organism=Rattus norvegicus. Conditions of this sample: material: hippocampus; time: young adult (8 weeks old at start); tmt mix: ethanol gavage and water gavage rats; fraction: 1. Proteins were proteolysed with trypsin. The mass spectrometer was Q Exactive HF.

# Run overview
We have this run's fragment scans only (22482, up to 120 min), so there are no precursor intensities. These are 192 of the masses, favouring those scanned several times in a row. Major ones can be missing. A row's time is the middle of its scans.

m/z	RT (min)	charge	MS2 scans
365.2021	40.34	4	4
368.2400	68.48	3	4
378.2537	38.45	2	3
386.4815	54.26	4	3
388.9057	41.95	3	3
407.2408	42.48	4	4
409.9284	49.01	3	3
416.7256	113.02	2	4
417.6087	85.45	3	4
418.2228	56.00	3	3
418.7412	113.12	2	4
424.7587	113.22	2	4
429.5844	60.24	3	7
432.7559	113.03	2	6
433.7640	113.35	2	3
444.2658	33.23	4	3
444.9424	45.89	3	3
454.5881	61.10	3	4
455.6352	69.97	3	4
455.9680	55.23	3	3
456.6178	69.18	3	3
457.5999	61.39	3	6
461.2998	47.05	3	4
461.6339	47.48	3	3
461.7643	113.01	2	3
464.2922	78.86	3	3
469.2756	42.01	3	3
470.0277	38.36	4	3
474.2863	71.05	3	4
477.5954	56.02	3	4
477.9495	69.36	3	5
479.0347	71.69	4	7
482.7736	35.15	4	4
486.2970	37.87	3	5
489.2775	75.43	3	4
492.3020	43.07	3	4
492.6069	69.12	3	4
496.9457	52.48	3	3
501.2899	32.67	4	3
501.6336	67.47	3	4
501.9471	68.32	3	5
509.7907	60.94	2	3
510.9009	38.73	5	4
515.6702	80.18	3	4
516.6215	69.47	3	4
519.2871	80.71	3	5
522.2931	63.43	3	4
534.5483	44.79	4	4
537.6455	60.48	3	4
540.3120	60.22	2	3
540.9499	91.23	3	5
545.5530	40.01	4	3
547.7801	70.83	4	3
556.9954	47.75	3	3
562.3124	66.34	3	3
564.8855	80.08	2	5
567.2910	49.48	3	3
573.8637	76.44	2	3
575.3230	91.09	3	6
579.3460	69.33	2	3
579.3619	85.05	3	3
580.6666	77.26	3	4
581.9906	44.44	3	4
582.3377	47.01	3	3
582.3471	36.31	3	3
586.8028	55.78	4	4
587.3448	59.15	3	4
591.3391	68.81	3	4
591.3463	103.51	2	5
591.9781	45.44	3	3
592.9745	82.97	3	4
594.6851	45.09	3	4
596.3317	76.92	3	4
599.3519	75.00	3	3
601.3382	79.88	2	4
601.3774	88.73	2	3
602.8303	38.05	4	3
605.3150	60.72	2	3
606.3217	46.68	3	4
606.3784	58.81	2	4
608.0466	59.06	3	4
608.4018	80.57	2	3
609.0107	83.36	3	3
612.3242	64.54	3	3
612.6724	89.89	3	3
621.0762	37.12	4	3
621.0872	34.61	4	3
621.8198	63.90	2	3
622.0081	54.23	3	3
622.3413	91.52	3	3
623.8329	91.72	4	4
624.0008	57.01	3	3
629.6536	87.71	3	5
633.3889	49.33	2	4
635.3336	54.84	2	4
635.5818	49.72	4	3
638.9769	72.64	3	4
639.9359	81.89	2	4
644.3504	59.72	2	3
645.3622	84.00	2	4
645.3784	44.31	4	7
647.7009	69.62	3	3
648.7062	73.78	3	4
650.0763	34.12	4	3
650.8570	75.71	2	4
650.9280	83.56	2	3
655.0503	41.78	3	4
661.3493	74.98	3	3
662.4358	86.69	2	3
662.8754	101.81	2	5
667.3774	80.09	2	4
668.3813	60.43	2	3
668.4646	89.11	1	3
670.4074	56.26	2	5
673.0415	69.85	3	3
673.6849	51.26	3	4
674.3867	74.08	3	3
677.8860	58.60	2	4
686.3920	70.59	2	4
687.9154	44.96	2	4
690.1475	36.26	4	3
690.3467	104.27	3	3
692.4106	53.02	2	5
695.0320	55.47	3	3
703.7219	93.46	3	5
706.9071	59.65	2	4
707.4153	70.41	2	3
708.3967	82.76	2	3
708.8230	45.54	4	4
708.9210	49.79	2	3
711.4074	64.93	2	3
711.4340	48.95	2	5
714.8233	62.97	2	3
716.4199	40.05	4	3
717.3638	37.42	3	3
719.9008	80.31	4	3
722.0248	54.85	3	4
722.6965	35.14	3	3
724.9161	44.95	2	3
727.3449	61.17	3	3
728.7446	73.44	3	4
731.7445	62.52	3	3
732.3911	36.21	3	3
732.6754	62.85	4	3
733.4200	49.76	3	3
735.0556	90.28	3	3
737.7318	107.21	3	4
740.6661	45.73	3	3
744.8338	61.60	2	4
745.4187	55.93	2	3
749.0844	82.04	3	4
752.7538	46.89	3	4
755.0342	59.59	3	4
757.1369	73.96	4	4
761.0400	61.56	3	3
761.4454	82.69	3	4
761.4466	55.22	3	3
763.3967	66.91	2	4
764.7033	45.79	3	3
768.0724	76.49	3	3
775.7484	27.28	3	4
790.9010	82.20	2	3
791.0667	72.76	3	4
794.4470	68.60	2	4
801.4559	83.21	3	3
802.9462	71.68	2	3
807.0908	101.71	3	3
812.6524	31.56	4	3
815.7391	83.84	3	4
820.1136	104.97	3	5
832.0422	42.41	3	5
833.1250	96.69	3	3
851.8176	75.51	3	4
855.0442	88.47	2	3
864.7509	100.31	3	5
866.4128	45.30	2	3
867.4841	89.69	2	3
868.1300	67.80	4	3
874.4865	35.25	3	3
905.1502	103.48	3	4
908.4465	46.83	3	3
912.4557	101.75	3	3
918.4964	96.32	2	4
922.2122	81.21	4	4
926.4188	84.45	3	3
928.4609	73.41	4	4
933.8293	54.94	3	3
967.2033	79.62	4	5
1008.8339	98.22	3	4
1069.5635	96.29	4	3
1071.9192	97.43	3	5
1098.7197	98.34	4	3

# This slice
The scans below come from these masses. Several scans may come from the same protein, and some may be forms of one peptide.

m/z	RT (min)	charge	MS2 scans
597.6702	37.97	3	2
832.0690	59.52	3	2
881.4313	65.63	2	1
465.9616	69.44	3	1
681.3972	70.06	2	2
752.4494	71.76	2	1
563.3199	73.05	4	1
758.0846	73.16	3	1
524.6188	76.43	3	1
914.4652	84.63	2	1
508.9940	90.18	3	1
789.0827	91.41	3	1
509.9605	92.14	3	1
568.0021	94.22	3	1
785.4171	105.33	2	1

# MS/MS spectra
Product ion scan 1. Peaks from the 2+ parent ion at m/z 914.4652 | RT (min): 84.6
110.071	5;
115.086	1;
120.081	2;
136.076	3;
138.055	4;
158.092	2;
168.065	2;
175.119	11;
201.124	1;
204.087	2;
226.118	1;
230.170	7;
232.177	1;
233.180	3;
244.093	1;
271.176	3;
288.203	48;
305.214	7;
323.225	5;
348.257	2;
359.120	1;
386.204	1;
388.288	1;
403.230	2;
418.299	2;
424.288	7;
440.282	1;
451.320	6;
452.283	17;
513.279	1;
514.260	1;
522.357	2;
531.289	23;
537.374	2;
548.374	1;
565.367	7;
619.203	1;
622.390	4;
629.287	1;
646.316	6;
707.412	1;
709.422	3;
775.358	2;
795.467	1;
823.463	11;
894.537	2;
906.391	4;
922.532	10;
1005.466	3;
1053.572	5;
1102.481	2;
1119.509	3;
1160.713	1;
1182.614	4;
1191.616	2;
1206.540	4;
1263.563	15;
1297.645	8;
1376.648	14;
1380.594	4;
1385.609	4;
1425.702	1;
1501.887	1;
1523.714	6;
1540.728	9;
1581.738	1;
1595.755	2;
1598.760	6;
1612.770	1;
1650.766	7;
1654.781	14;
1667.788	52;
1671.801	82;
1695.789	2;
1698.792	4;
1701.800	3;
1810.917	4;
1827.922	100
Putative IDs:
- (tmtpro)-FLGSNVMEDQDLR (0.99)
Peak annotations: 120.081 [imm. F]; 158.092 [y(1)-NH3+]; 175.119 [y(1)+]; 244.093 [int(DQ)]; 271.176 [y(2)-NH3+]; 288.203 [y(2)+]; 305.214 [cleaved tag]; 359.120 [int(DQD)]; 386.204 [y(3)-NH3+]; 403.230 [y(3)+]; 424.288 [a(1)+]; 452.283 [b(1)+]; 513.279 [y(4)-H2O+]; 514.260 [y(4)-NH3+]; 531.289 [y(4)+]; 537.374 [a(2)+]; 565.367 [b(2)+]; 622.390 [b(3)+]; 629.287 [y(5)-NH3+]; 646.316 [y(5)+]; 709.422 [b(4)+]; 775.358 [y(6)+]; 795.467 [a(5)+]; 823.463 [b(5)+]; 894.537 [a(6)+]; 906.391 [y(7)+]; 922.532 [b(6)+]; 1005.466 [y(8)+]; 1053.572 [b(7)+]; 1102.481 [y(9)-NH3+]; 1119.509 [y(9)+]; 1182.614 [b(8)+]; 1206.540 [y(10)+]; 1263.563 [y(11)+]; 1297.645 [b(9)+]; 1376.648 [y(12)+]; 1425.702 [b(10)+]; 1523.714 [b(11)-NH3+]; 1540.728 [b(11)+]; 1827.922 [p+]

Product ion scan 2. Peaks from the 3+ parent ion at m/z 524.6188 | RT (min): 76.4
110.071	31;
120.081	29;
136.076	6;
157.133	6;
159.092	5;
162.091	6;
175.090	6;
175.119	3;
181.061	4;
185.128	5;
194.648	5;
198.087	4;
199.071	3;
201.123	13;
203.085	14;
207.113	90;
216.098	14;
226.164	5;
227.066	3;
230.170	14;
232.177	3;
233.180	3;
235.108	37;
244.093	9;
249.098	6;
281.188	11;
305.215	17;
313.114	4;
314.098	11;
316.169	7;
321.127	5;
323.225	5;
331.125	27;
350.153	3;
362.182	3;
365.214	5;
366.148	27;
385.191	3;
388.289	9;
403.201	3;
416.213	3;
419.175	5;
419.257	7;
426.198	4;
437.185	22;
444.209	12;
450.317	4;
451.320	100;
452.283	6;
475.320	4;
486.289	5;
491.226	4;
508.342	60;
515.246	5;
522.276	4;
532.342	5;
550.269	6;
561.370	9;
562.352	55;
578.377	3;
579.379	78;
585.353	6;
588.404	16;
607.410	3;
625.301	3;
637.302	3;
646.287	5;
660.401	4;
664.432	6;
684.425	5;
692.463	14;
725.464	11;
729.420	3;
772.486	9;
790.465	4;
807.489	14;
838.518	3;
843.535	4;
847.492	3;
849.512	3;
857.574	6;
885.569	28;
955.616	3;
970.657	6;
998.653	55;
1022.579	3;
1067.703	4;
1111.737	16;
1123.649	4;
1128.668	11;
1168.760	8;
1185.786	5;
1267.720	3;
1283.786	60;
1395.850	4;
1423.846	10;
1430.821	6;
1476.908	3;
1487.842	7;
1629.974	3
Putative IDs:
- SFMALSQDIQK(tmtpro) (0.99)
Peak annotations: 120.081 [imm. F]; 157.133 [int(AL-CO)]; 175.090 [int(MA-CO)]; 185.128 [int(AL)]; 198.087 [int(SQ-H2O)]; 201.123 [int(LS)]; 203.085 [int(MA)]; 207.113 [a(2)+]; 216.098 [int(SQ)]; 226.164 [y(1)++]; 235.108 [b(2)+]; 244.093 [int(QD)]; 305.215 [cleaved tag]; 313.114 [int(SQD-H2O)]; 316.169 [int(MAL)]; 331.125 [int(SQD)]; 350.153 [int(FMA)]; 366.148 [b(3)+]; 403.201 [int(MALS)]; 419.175 [b(4)-H2O+]; 437.185 [b(4)+]; 444.209 [int(LSQD)]; 451.320 [y(1)+]; 522.276 [a(5)+]; 550.269 [b(5)+]; 561.370 [y(2)-H2O+]; 562.352 [y(2)-NH3+]; 579.379 [y(2)+]; 637.302 [b(6)+]; 692.463 [y(3)+]; 790.465 [y(4)-NH3+]; 807.489 [y(4)+]; 1022.579 [y(6)+]

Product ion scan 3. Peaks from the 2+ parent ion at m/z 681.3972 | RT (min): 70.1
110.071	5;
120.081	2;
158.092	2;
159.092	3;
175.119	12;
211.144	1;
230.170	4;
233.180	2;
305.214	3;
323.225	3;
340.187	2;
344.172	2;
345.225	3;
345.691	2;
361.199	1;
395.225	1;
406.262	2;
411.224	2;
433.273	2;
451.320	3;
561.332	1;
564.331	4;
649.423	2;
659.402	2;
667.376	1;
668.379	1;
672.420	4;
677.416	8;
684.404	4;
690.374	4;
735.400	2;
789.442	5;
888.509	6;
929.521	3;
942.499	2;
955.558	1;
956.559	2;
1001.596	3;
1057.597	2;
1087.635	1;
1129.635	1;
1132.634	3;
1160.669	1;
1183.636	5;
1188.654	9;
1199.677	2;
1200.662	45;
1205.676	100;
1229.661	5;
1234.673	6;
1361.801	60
Putative IDs:
- (tmtpro)-QQEVVLWR (0.90)
Peak annotations: 158.092 [y(1)-NH3+]; 159.092 [imm. W]; 175.119 [y(1)+]; 305.214 [cleaved tag]; 344.172 [y(2)-NH3+]; 361.199 [y(2)+]; 433.273 [b(1)+]; 561.332 [b(2)+]; 672.420 [y(5)+]; 690.374 [b(3)+]; 789.442 [b(4)+]; 888.509 [b(5)+]; 929.521 [y(7)+]; 1001.596 [b(6)+]
Probably co-isolated: (tmtpro)-TASIPLEAVR (2+), giving 345.225 [y(3)+]; 564.331 [b(3)+]; 677.416 [b(4)+]; 684.404 [y(6)+]; 955.558 [y(9)+]; 1087.635 [b(8)+]

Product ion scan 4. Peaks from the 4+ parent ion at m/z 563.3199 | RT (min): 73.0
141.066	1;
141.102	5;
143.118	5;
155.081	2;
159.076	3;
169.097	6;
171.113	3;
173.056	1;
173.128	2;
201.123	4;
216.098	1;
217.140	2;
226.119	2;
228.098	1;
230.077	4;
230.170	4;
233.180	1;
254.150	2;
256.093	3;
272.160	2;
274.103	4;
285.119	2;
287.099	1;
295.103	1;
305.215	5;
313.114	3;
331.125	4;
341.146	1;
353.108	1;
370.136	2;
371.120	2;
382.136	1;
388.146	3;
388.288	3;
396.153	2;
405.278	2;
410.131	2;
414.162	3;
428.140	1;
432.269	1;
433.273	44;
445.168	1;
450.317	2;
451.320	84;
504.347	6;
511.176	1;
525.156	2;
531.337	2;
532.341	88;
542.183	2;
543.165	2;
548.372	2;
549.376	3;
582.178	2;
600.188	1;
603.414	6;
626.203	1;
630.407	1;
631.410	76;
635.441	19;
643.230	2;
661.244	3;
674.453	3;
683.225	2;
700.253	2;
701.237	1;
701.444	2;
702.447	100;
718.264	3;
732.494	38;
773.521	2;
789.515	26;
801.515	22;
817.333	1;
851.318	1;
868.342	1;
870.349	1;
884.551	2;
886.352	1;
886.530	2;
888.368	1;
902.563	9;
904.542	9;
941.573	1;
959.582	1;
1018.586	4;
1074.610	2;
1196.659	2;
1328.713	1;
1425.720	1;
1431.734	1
Putative IDs:
- (tmtpro)-QVVAVTGDGTNDGPALK(tmtpro) (0.99)
Peak annotations: 141.066 [int(TG-H2O)]; 141.102 [int(PA-CO)]; 143.118 [int(VA-CO)]; 155.081 [int(GP)]; 159.076 [int(TG)]; 169.097 [int(PA)]; 171.113 [int(VA)]; 173.056 [int(GD)]; 173.128 [int(VT-CO)]; 201.123 [int(VT)]; 216.098 [int(TN)]; 226.119 [int(GPA)]; 230.077 [int(ND)]; 254.150 [int(AVT-H2O)]; 256.093 [int(TGD-H2O)]; 272.160 [int(AVT)]; 274.103 [int(TGD)]; 287.099 [int(NDG)]; 305.215 [cleaved tag]; 313.114 [int(TND-H2O)]; 331.125 [int(TND)]; 341.146 [int(DGPA)]; 388.146 [int(DGTN)]; 405.278 [a(1)+]; 433.273 [b(1)+]; 451.320 [y(1)+]; 504.347 [a(2)+]; 532.341 [b(2)+]; 603.414 [a(3)+]; 631.410 [b(3)+]; 635.441 [y(3)+]; 674.453 [a(4)+]; 702.447 [b(4)+]; 732.494 [y(4)+]; 773.521 [a(5)+]; 789.515 [y(5)+]; 801.515 [b(5)+]; 884.551 [b(6)-H2O+]; 886.530 [y(6)-H2O+]; 902.563 [b(6)+]; 904.542 [y(6)+]; 941.573 [b(7)-H2O+]; 959.582 [b(7)+]; 1018.586 [y(7)+]; 1074.610 [b(8)+]; 1328.713 [b(11)-H2O+]; 1431.734 [y(12)-H2O+]

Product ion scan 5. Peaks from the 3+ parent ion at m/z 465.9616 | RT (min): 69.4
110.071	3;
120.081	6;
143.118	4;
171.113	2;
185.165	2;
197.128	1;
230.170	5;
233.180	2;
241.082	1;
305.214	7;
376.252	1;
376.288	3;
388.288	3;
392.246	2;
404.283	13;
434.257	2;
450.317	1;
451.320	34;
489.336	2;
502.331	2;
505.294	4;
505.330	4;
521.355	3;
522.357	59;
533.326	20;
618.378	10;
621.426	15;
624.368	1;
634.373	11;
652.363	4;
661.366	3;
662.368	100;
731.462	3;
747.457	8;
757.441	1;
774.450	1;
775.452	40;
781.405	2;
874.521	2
Putative IDs:
- (tmtpro)-VEEIVAK(tmtpro) (0.60)
- (tmtpro)-VEELVAK(tmtpro) (0.40)
Peak annotations, taking the likeliest candidate: 143.118 [int(VA-CO)]; 171.113 [int(VA)]; 305.214 [cleaved tag]; 376.288 [a(1)+]; 404.283 [b(1)+]; 451.320 [y(1)+]; 505.330 [a(2)+]; 522.357 [y(2)+]; 533.326 [b(2)+]; 621.426 [y(3)+]; 634.373 [a(3)+]; 662.368 [b(3)+]; 747.457 [a(4)+]; 757.441 [b(4)-H2O+]; 775.452 [b(4)+]; 874.521 [b(5)+]

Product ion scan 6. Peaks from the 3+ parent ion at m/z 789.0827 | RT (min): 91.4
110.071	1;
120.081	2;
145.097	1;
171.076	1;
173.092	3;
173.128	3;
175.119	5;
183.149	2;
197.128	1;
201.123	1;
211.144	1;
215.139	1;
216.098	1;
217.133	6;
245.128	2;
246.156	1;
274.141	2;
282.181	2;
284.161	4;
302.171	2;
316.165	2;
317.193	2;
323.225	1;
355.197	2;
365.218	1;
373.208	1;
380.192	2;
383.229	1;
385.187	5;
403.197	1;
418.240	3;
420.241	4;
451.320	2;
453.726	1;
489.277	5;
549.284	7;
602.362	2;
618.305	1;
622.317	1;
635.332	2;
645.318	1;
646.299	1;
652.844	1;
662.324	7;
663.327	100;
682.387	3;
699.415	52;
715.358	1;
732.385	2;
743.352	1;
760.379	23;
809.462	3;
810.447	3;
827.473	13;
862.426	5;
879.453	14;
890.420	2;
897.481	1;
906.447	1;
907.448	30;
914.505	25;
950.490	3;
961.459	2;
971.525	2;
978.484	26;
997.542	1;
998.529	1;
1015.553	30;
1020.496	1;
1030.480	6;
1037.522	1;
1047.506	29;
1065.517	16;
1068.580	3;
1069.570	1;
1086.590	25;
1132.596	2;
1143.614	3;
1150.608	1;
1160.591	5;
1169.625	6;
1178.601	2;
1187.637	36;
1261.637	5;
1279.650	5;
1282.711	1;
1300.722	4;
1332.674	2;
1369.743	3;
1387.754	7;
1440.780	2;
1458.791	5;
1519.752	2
Putative IDs:
- (tmtpro)-DENPFASLTATSQPIATAAR (0.99)
Peak annotations: 120.081 [imm. F]; 145.097 [int(TA-CO)]; 173.092 [int(TA)]; 173.128 [int(SL-CO)]; 175.119 [y(1)+]; 183.149 [int(PI-CO)]; 197.128 [int(LT-H2O)]; 201.123 [int(SL)]; 211.144 [int(PI)]; 215.139 [int(LT)]; 216.098 [int(SQ)]; 217.133 [int(PF-CO)]; 245.128 [int(PF)]; 246.156 [y(2)+]; 274.141 [int(TAT)]; 282.181 [int(PIA)]; 284.161 [int(SLT-H2O)]; 302.171 [int(SLT)]; 316.165 [int(PFA)]; 317.193 [y(3)+]; 373.208 [int(ASLT)]; 383.229 [int(PIAT)]; 403.197 [int(PFAS)]; 418.240 [y(4)+]; 420.241 [b(1)+]; 489.277 [y(5)+]; 549.284 [b(2)+]; 602.362 [y(6)+]; 635.332 [a(3)+]; 645.318 [b(3)-H2O+]; 646.299 [b(3)-NH3+]; 663.327 [b(3)+]; 682.387 [y(7)-NH3+]; 699.415 [y(7)+]; 732.385 [a(4)+]; 743.352 [b(4)-NH3+]; 760.379 [b(4)+]; 809.462 [y(8)-H2O+]; 810.447 [y(8)-NH3+]; 827.473 [y(8)+]; 879.453 [a(5)+]; 890.420 [b(5)-NH3+]; 897.481 [y(9)-NH3+]; 907.448 [b(5)+]; 914.505 [y(9)+]; 950.490 [a(6)+]; 961.459 [b(6)-NH3+]; 978.484 [b(6)+]; 997.542 [y(10)-H2O+]; 998.529 [y(10)-NH3+]; 1015.553 [y(10)+]; 1037.522 [a(7)+]; 1047.506 [b(7)-H2O+]; 1065.517 [b(7)+]; 1068.580 [y(11)-H2O+]; 1069.570 [y(11)-NH3+]; 1086.590 [y(11)+]; 1150.608 [a(8)+]; 1160.591 [b(8)-H2O+]; 1169.625 [y(12)-H2O+]; 1178.601 [b(8)+]; 1187.637 [y(12)+]; 1261.637 [b(9)-H2O+]; 1279.650 [b(9)+]; 1282.711 [y(13)-H2O+]; 1300.722 [y(13)+]; 1332.674 [b(10)-H2O+]; 1369.743 [y(14)-H2O+]; 1387.754 [y(14)+]; 1440.780 [y(15)-H2O+]; 1458.791 [y(15)+]

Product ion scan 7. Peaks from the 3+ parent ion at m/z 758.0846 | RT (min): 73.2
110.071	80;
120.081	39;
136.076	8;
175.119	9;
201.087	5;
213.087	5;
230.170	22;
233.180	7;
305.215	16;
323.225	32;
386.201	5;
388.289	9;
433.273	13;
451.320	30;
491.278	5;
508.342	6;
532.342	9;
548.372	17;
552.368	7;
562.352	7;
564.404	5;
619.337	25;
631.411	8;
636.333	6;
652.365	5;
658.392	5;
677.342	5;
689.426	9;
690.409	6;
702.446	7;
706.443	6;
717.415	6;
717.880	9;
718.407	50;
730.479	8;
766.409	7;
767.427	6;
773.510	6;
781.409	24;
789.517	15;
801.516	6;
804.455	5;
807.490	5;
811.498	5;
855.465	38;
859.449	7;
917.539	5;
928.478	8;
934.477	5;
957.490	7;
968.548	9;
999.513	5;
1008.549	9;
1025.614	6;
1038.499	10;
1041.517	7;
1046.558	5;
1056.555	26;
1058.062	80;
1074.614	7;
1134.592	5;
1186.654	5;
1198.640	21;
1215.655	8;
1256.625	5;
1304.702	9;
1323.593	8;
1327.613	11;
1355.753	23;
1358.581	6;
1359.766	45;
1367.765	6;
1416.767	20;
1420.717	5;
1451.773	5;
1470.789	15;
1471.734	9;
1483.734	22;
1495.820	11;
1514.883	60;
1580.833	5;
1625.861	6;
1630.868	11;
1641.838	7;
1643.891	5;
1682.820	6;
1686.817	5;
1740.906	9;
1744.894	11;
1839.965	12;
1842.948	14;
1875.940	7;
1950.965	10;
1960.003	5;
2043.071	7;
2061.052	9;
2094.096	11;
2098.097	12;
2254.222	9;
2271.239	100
Putative IDs:
- (tmtpro)-QVVAVTGDGTNDGPALK(tmtpro) plus a sodium ion in place of a proton (+21.982 Da), site not determined (0.40)
Peak annotations: 305.215 [cleaved tag]; 433.273 [b(1)+]; 451.320 [y(1)+]; 532.342 [b(2)+]; 564.404 [y(2)+]; 631.411 [b(3)+]; 702.446 [b(4)+]; 789.517 [y(5)+]; 801.516 [b(5)+]; 1074.614 [b(8)+]; 1198.640 [y(9)+]; 1215.655 [b(10)-NH3+]; 1471.734 [y(12)+]; 1483.734 [b(12)+]; 1641.838 [y(14)+]; 1740.906 [y(15)+]; 1839.965 [y(16)+]

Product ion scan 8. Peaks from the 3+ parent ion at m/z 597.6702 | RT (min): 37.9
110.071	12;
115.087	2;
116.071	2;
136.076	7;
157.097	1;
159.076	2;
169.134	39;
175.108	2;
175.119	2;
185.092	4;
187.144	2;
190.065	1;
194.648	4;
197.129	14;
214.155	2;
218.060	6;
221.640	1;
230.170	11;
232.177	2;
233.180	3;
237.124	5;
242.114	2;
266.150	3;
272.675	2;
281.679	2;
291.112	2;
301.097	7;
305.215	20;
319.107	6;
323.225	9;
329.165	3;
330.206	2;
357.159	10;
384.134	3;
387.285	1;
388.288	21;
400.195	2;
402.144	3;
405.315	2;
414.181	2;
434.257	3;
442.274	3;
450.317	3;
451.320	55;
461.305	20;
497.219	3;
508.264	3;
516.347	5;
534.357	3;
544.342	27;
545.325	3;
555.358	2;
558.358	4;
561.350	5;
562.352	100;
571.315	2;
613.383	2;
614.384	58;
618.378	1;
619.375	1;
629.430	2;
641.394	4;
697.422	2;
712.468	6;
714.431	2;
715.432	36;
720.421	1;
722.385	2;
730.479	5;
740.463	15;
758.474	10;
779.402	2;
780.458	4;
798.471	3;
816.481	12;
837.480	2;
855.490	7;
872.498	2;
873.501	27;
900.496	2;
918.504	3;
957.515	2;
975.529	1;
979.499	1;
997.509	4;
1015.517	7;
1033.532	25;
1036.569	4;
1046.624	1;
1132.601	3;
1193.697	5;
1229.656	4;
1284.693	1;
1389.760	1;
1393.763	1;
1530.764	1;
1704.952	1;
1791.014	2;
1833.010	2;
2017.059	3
Putative IDs:
- EK(tmtpro)PVC(cam)GTTYK(tmtpro) (0.99)
Peak annotations: 136.076 [imm. Y]; 159.076 [int(GT)]; 169.134 [int(PV-CO)]; 190.065 [int(C(cam)G-CO)]; 197.129 [int(PV)]; 218.060 [int(C(cam)G)]; 272.675 [b(2)-H2O++]; 281.679 [b(2)++]; 301.097 [int(C(cam)GT-H2O)]; 305.215 [cleaved tag]; 319.107 [int(C(cam)GT)]; 330.206 [b(3)++]; 357.159 [int(PVC(cam))]; 414.181 [int(PVC(cam)G)]; 451.320 [y(1)+]; 508.264 [y(6)-H2O++]; 534.357 [a(2)+]; 544.342 [b(2)-H2O+]; 545.325 [b(2)-NH3+]; 562.352 [b(2)+]; 614.384 [y(2)+]; 629.430 [int(K(tmtpro)PV)]; 641.394 [b(3)-H2O+]; 697.422 [y(3)-H2O+]; 715.432 [y(3)+]; 730.479 [a(4)+]; 740.463 [b(4)-H2O+]; 758.474 [b(4)+]; 798.471 [y(4)-H2O+]; 816.481 [y(4)+]; 855.490 [y(5)-H2O+]; 873.501 [y(5)+]; 900.496 [b(5)-H2O+]; 918.504 [b(5)+]; 957.515 [b(6)-H2O+]; 975.529 [b(6)+]; 1015.517 [y(6)-H2O+]; 1033.532 [y(6)+]; 1132.601 [y(7)+]; 1229.656 [y(8)+]

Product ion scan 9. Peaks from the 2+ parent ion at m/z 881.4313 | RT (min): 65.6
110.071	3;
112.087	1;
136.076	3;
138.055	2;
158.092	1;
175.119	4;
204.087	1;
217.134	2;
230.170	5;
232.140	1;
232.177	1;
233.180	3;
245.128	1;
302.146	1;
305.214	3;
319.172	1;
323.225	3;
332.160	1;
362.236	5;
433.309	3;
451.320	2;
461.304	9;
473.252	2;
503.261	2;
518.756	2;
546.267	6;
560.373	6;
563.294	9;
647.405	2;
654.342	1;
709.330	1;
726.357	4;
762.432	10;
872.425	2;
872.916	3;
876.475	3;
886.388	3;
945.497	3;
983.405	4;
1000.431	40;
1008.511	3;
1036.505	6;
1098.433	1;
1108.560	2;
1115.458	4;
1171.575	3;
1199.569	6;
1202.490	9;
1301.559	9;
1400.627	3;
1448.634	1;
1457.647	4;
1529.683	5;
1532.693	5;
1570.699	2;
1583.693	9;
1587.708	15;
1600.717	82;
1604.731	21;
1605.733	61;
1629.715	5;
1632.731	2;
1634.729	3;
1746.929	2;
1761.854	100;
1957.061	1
Putative IDs:
- (tmtpro)-GVVSDNC(cam)YPFSGR (0.99)
Peak annotations: 112.087 [imm. R-NH3]; 136.076 [imm. Y]; 158.092 [y(1)-NH3+]; 175.119 [y(1)+]; 232.140 [y(2)+]; 302.146 [y(3)-NH3+]; 305.214 [cleaved tag]; 319.172 [y(3)+]; 332.160 [int(PFS)]; 362.236 [b(1)+]; 433.309 [a(2)+]; 461.304 [b(2)+]; 546.267 [y(5)-NH3+]; 560.373 [b(3)+]; 563.294 [y(5)+]; 647.405 [b(4)+]; 709.330 [y(6)-NH3+]; 726.357 [y(6)+]; 762.432 [b(5)+]; 872.425 [p-H2O++]; 872.916 [p-NH3++]; 876.475 [b(6)+]; 886.388 [y(7)+]; 983.405 [y(8)-NH3+]; 1000.431 [y(8)+]; 1008.511 [a(7)+]; 1036.505 [b(7)+]; 1098.433 [y(9)-NH3+]; 1115.458 [y(9)+]; 1171.575 [a(8)+]; 1199.569 [b(8)+]; 1202.490 [y(10)+]; 1301.559 [y(11)+]; 1400.627 [y(12)+]; 1761.854 [p+]

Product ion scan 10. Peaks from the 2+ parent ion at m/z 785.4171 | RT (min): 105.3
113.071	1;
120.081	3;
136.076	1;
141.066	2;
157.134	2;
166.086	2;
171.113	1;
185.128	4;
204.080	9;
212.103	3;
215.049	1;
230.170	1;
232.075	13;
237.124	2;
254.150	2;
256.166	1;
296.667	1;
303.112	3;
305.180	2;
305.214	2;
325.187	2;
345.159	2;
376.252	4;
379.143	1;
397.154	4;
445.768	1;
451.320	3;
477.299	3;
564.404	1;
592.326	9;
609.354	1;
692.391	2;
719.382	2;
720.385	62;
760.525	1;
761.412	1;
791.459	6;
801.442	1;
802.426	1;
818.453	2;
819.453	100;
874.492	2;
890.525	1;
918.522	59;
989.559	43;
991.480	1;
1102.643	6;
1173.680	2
Putative IDs: unassigned

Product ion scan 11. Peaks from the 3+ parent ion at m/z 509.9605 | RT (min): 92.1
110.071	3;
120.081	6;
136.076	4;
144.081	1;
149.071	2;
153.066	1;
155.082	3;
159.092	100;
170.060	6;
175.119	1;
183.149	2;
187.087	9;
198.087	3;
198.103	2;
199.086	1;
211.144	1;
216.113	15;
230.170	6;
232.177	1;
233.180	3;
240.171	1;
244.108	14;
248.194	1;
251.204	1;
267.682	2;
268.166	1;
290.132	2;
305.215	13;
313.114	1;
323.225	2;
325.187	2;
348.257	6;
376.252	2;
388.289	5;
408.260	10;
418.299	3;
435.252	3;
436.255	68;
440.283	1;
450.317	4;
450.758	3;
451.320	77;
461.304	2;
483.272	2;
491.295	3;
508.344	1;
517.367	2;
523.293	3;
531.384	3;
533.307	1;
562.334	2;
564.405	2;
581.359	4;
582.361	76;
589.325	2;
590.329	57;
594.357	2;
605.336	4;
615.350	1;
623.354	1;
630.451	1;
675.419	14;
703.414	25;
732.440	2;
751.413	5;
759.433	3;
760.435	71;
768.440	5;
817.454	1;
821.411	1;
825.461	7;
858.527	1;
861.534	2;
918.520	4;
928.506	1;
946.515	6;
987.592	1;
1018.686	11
Putative IDs:
- (tmtpro)-MPGLGWMK(tmtpro) (0.99)
Peak annotations: 155.082 [int(PG)]; 159.092 [imm. W]; 216.113 [int(GW-CO)]; 244.108 [int(GW)]; 268.166 [int(PGL)]; 305.215 [cleaved tag]; 325.187 [int(PGLG)]; 408.260 [a(1)+]; 436.255 [b(1)+]; 451.320 [y(1)+]; 533.307 [b(2)+]; 562.334 [a(3)+]; 582.361 [y(2)+]; 590.329 [b(3)+]; 675.419 [a(4)+]; 703.414 [b(4)+]; 732.440 [a(5)+]; 751.413 [y(3)-NH3+]; 760.435 [b(5)+]; 768.440 [y(3)+]; 825.461 [y(4)+]; 918.520 [a(6)+]; 928.506 [b(6)-H2O+]; 946.515 [b(6)+]

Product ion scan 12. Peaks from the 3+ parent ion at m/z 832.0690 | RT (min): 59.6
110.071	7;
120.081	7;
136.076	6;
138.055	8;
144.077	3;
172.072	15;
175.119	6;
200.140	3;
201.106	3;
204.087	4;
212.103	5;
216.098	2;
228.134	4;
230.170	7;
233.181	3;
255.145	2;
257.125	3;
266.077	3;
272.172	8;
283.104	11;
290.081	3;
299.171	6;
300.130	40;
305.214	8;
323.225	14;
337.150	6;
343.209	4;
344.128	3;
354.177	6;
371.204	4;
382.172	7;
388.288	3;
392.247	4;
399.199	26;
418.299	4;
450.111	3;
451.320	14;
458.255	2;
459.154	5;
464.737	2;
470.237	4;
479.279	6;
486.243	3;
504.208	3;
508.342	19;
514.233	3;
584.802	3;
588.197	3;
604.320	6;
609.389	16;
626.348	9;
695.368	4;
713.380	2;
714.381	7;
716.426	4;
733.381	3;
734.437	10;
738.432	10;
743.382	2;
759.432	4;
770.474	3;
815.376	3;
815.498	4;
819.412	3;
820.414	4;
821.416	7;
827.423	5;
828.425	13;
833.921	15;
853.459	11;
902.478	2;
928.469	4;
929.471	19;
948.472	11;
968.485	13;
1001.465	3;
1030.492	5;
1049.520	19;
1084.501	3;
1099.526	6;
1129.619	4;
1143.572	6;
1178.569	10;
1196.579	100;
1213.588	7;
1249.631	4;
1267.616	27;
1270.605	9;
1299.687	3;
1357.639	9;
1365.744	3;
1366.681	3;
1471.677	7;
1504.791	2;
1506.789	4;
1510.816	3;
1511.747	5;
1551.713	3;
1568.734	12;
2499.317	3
Putative IDs:
- (tmtpro)-SSFSNTPNSGYTQSQFNAPR (0.90)
Peak annotations: 120.081 [imm. F]; 136.076 [imm. Y]; 175.119 [y(1)+]; 255.145 [y(2)-NH3+]; 272.172 [y(2)+]; 305.214 [cleaved tag]; 343.209 [y(3)+]; 392.247 [b(1)+]; 479.279 [b(2)+]; 604.320 [y(5)+]; 626.348 [b(3)+]; 695.368 [b(4)-H2O+]; 713.380 [b(4)+]; 819.412 [y(7)+]; 827.423 [b(5)+]; 928.469 [b(6)+]

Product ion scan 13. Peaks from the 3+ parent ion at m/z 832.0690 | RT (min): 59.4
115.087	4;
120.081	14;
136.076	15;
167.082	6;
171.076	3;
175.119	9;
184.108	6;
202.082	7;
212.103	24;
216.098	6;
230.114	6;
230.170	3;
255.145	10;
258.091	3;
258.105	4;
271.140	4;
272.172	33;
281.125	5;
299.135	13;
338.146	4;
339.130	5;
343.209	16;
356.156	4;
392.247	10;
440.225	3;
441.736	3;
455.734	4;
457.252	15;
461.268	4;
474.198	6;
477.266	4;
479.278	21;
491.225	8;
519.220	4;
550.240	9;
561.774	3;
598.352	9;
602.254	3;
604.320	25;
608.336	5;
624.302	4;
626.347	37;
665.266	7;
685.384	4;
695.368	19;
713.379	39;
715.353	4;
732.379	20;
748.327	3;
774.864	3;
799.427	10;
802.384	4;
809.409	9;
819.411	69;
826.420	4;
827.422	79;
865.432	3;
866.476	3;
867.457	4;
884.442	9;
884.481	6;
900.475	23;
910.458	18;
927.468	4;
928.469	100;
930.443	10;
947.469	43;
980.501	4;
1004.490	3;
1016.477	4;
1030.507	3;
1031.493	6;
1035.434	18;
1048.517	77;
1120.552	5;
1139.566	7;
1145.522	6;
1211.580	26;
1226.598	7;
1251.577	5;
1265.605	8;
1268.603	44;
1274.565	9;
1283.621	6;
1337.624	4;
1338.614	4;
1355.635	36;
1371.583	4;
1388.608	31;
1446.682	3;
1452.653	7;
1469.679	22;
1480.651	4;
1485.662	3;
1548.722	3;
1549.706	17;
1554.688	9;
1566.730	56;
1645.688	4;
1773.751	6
The same precursor as scan 12 and at about the same time. Recurring here: scan 12's b(4)+, b(5)+, b(6)+, y(1)+, y(2)+, y(3)+, y(5)+ and y(7)+.
Putative IDs:
- (tmtpro)-SSFSNTPNSGYTQSQFNAPR (0.99)
Peak annotations: 120.081 [imm. F]; 136.076 [imm. Y]; 175.119 [y(1)+]; 184.108 [int(PN-CO)]; 202.082 [int(SN)]; 212.103 [int(PN)]; 216.098 [int(NT)]; 230.114 [int(TQ)]; 255.145 [y(2)-NH3+]; 272.172 [y(2)+]; 281.125 [int(PNS-H2O)]; 299.135 [int(PNS)]; 343.209 [y(3)+]; 356.156 [int(PNSG)]; 392.247 [b(1)+]; 440.225 [y(4)-NH3+]; 457.252 [y(4)+]; 461.268 [b(2)-H2O+]; 479.278 [b(2)+]; 491.225 [int(QSQF)]; 519.220 [int(PNSGY)]; 598.352 [a(3)+]; 604.320 [y(5)+]; 608.336 [b(3)-H2O+]; 626.347 [b(3)+]; 685.384 [a(4)+]; 695.368 [b(4)-H2O+]; 713.379 [b(4)+]; 715.353 [y(6)-NH3+]; 732.379 [y(6)+]; 774.864 [y(14)-H2O++]; 799.427 [a(5)+]; 802.384 [y(7)-NH3+]; 809.409 [b(5)-H2O+]; 819.411 [y(7)+]; 827.422 [b(5)+]; 900.475 [a(6)+]; 910.458 [b(6)-H2O+]; 928.469 [b(6)+]; 930.443 [y(8)-NH3+]; 947.469 [y(8)+]; 1030.507 [y(9)-H2O+]; 1031.493 [y(9)-NH3+]; 1048.517 [y(9)+]; 1139.566 [b(8)+]; 1211.580 [y(10)+]; 1226.598 [b(9)+]; 1251.577 [y(11)-NH3+]; 1265.605 [b(10)-H2O+]; 1268.603 [y(11)+]; 1283.621 [b(10)+]; 1337.624 [y(12)-H2O+]; 1338.614 [y(12)-NH3+]; 1355.635 [y(12)+]; 1446.682 [b(11)+]; 1452.653 [y(13)-NH3+]; 1469.679 [y(13)+]; 1548.722 [y(14)-H2O+]; 1549.706 [y(14)-NH3+]; 1566.730 [y(14)+]

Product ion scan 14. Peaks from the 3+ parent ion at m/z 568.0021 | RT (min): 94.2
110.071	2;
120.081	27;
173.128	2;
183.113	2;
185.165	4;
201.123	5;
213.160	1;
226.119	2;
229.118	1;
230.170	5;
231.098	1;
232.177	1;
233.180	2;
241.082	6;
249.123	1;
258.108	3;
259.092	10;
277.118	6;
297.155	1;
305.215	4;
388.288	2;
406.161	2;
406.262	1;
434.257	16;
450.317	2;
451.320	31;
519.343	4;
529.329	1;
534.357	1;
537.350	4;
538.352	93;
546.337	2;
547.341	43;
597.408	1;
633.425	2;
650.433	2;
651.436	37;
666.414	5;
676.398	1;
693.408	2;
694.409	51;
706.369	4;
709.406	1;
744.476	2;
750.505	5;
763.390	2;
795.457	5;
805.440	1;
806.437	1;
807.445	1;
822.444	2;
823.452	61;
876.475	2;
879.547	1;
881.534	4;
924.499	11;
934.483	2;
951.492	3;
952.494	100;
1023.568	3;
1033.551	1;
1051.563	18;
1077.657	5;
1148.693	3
Putative IDs:
- (tmtpro)-ELFEEVISK(tmtpro) (0.99)
Peak annotations: 120.081 [imm. F]; 173.128 [int(IS-CO)]; 183.113 [int(IS-H2O)]; 185.165 [int(VI-CO)]; 201.123 [int(IS)]; 213.160 [int(VI)]; 229.118 [int(EV)]; 231.098 [int(EE-CO)]; 241.082 [int(EE-H2O)]; 249.123 [int(FE-CO)]; 259.092 [int(EE)]; 277.118 [int(FE)]; 305.215 [cleaved tag]; 406.161 [int(FEE)]; 406.262 [a(1)+]; 434.257 [b(1)+]; 451.320 [y(1)+]; 519.343 [a(2)+]; 529.329 [b(2)-H2O+]; 538.352 [y(2)+]; 547.341 [b(2)+]; 633.425 [y(3)-H2O+]; 651.436 [y(3)+]; 666.414 [a(3)+]; 676.398 [b(3)-H2O+]; 694.409 [b(3)+]; 750.505 [y(4)+]; 795.457 [a(4)+]; 805.440 [b(4)-H2O+]; 823.452 [b(4)+]; 879.547 [y(5)+]; 924.499 [a(5)+]; 934.483 [b(5)-H2O+]; 952.494 [b(5)+]; 1023.568 [a(6)+]; 1033.551 [b(6)-H2O+]; 1051.563 [b(6)+]

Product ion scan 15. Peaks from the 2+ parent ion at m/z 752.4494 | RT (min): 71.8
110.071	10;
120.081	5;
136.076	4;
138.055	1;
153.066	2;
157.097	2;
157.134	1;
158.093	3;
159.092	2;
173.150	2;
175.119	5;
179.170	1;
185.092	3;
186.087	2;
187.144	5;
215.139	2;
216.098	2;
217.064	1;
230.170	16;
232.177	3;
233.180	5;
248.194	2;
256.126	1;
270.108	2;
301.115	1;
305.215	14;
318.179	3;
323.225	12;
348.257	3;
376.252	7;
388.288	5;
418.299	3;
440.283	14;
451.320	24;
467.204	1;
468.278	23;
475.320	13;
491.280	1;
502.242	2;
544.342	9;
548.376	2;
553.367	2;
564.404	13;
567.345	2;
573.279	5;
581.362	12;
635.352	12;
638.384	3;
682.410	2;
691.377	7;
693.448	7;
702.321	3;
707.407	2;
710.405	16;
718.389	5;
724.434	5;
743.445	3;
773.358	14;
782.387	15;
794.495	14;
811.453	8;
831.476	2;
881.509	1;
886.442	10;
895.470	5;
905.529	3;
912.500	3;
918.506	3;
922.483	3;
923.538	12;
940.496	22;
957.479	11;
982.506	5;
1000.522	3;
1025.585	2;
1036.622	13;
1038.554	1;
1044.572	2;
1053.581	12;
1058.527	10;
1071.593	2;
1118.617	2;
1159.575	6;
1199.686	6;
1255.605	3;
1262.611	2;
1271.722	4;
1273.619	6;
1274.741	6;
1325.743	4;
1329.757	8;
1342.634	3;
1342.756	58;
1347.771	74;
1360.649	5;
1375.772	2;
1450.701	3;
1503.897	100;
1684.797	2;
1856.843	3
Putative IDs:
- (tmtpro)-YIETELK(tmtpro) (0.99)
Peak annotations: 136.076 [imm. Y]; 305.215 [cleaved tag]; 440.283 [a(1)+]; 451.320 [y(1)+]; 468.278 [b(1)+]; 553.367 [a(2)+]; 564.404 [y(2)+]; 581.362 [b(2)+]; 682.410 [a(3)+]; 693.448 [y(3)+]; 710.405 [b(3)+]; 743.445 [p-H2O++]; 794.495 [y(4)+]; 811.453 [b(4)+]; 905.529 [y(5)-H2O+]; 912.500 [a(5)+]; 922.483 [b(5)-H2O+]; 923.538 [y(5)+]; 940.496 [b(5)+]; 1025.585 [a(6)+]; 1036.622 [y(6)+]; 1053.581 [b(6)+]; 1503.897 [p+]

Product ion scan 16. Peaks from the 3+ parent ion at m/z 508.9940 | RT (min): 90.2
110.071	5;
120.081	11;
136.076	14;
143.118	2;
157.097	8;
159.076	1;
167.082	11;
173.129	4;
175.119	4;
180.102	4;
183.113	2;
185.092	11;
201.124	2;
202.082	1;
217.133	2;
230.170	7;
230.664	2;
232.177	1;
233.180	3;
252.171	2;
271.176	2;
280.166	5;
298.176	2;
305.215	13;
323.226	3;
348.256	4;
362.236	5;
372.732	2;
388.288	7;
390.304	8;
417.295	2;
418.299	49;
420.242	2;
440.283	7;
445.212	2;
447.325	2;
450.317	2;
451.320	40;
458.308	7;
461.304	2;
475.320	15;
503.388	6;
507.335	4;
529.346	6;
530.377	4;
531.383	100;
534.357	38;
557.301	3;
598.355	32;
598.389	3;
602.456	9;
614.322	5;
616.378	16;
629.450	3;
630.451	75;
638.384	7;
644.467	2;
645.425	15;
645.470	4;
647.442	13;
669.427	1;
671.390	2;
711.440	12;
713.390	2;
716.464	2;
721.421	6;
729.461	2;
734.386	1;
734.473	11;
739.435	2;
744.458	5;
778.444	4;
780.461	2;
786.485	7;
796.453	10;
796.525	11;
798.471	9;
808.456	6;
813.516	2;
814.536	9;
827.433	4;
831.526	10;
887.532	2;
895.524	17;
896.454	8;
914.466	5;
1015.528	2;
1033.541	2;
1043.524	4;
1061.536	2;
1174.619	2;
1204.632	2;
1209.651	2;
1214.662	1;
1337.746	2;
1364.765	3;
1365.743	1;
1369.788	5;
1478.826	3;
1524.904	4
Putative IDs:
- (tmtpro)-LLVPSLM(ox)K(tmtpro) (0.99)
Peak annotations: 157.097 [int(PS-CO)]; 167.082 [int(PS-H2O)]; 173.129 [int(SL-CO)]; 183.113 [int(SL-H2O)]; 185.092 [int(PS)]; 201.124 [int(SL)]; 280.166 [int(PSL-H2O)]; 298.176 [int(PSL)]; 305.215 [cleaved tag]; 390.304 [a(1)+]; 418.299 [b(1)+]; 445.212 [int(PSLM(ox))]; 451.320 [y(1)+]; 503.388 [a(2)+]; 531.383 [b(2)+]; 534.357 [y(2)-CH4SO+]; 598.355 [y(2)+]; 602.456 [a(3)+]; 630.451 [b(3)+]; 647.442 [y(3)-CH4SO+]; 711.440 [y(3)+]; 734.473 [y(4)-CH4SO+]; 780.461 [y(4)-H2O+]; 796.525 [b(5)-H2O+]; 798.471 [y(4)+]; 814.536 [b(5)+]; 831.526 [y(5)-CH4SO+]; 895.524 [y(5)+]

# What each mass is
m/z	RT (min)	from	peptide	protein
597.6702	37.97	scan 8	EK(tmtpro)PVC(cam)GTTYK(tmtpro)	Caprin1
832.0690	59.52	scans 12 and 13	(tmtpro)-SSFSNTPNSGYTQSQFNAPR	Caprin1
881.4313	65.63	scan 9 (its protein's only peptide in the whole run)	(tmtpro)-GVVSDNC(cam)YPFSGR	Tinagl1 (rests on one peptide)
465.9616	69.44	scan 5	(tmtpro)-VEEIVAK(tmtpro) (I or L uncertain)	Ube4b
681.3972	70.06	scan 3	(tmtpro)-QQEVVLWR	Vps26b
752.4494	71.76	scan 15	(tmtpro)-YIETELK(tmtpro)	C3h9orf78
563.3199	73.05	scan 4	(tmtpro)-QVVAVTGDGTNDGPALK(tmtpro)	Atp2b1 (or a close relative)
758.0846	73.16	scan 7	(tmtpro)-QVVAVTGDGTNDGPALK(tmtpro), carrying a sodium ion in place of a proton (+21.982 Da) at an undetermined site (only a guess)	Atp2b1 (or a close relative), if the peptide is right
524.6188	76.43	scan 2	SFMALSQDIQK(tmtpro)	Caprin1
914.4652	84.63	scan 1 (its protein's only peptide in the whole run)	(tmtpro)-FLGSNVMEDQDLR	Anks1a (rests on one peptide)
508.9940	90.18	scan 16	(tmtpro)-LLVPSLM(ox)K(tmtpro)	Ube4b
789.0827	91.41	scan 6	(tmtpro)-DENPFASLTATSQPIATAAR	Ube4b
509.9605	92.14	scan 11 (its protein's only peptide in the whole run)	(tmtpro)-MPGLGWMK(tmtpro)	Prune2 (rests on one peptide)
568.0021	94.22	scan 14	(tmtpro)-ELFEEVISK(tmtpro)	Ube4b
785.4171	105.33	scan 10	unknown	-

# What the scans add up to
- Scans 2, 8, 12 and 13: 3 peptides of Caprin-1 (Caprin1, Q5M9G3). These scans cover residues 113-123, 220-229 and 639-658 of its 707 residues.
- Scans 5, 6, 14 and 16: 4 peptides of Ubiquitin conjugation factor E4 (Ube4b, A0A8I6GAW9). These scans cover residues 218-237, 1051-1058, 1267-1275 and 1297-1303 of its 1388 residues.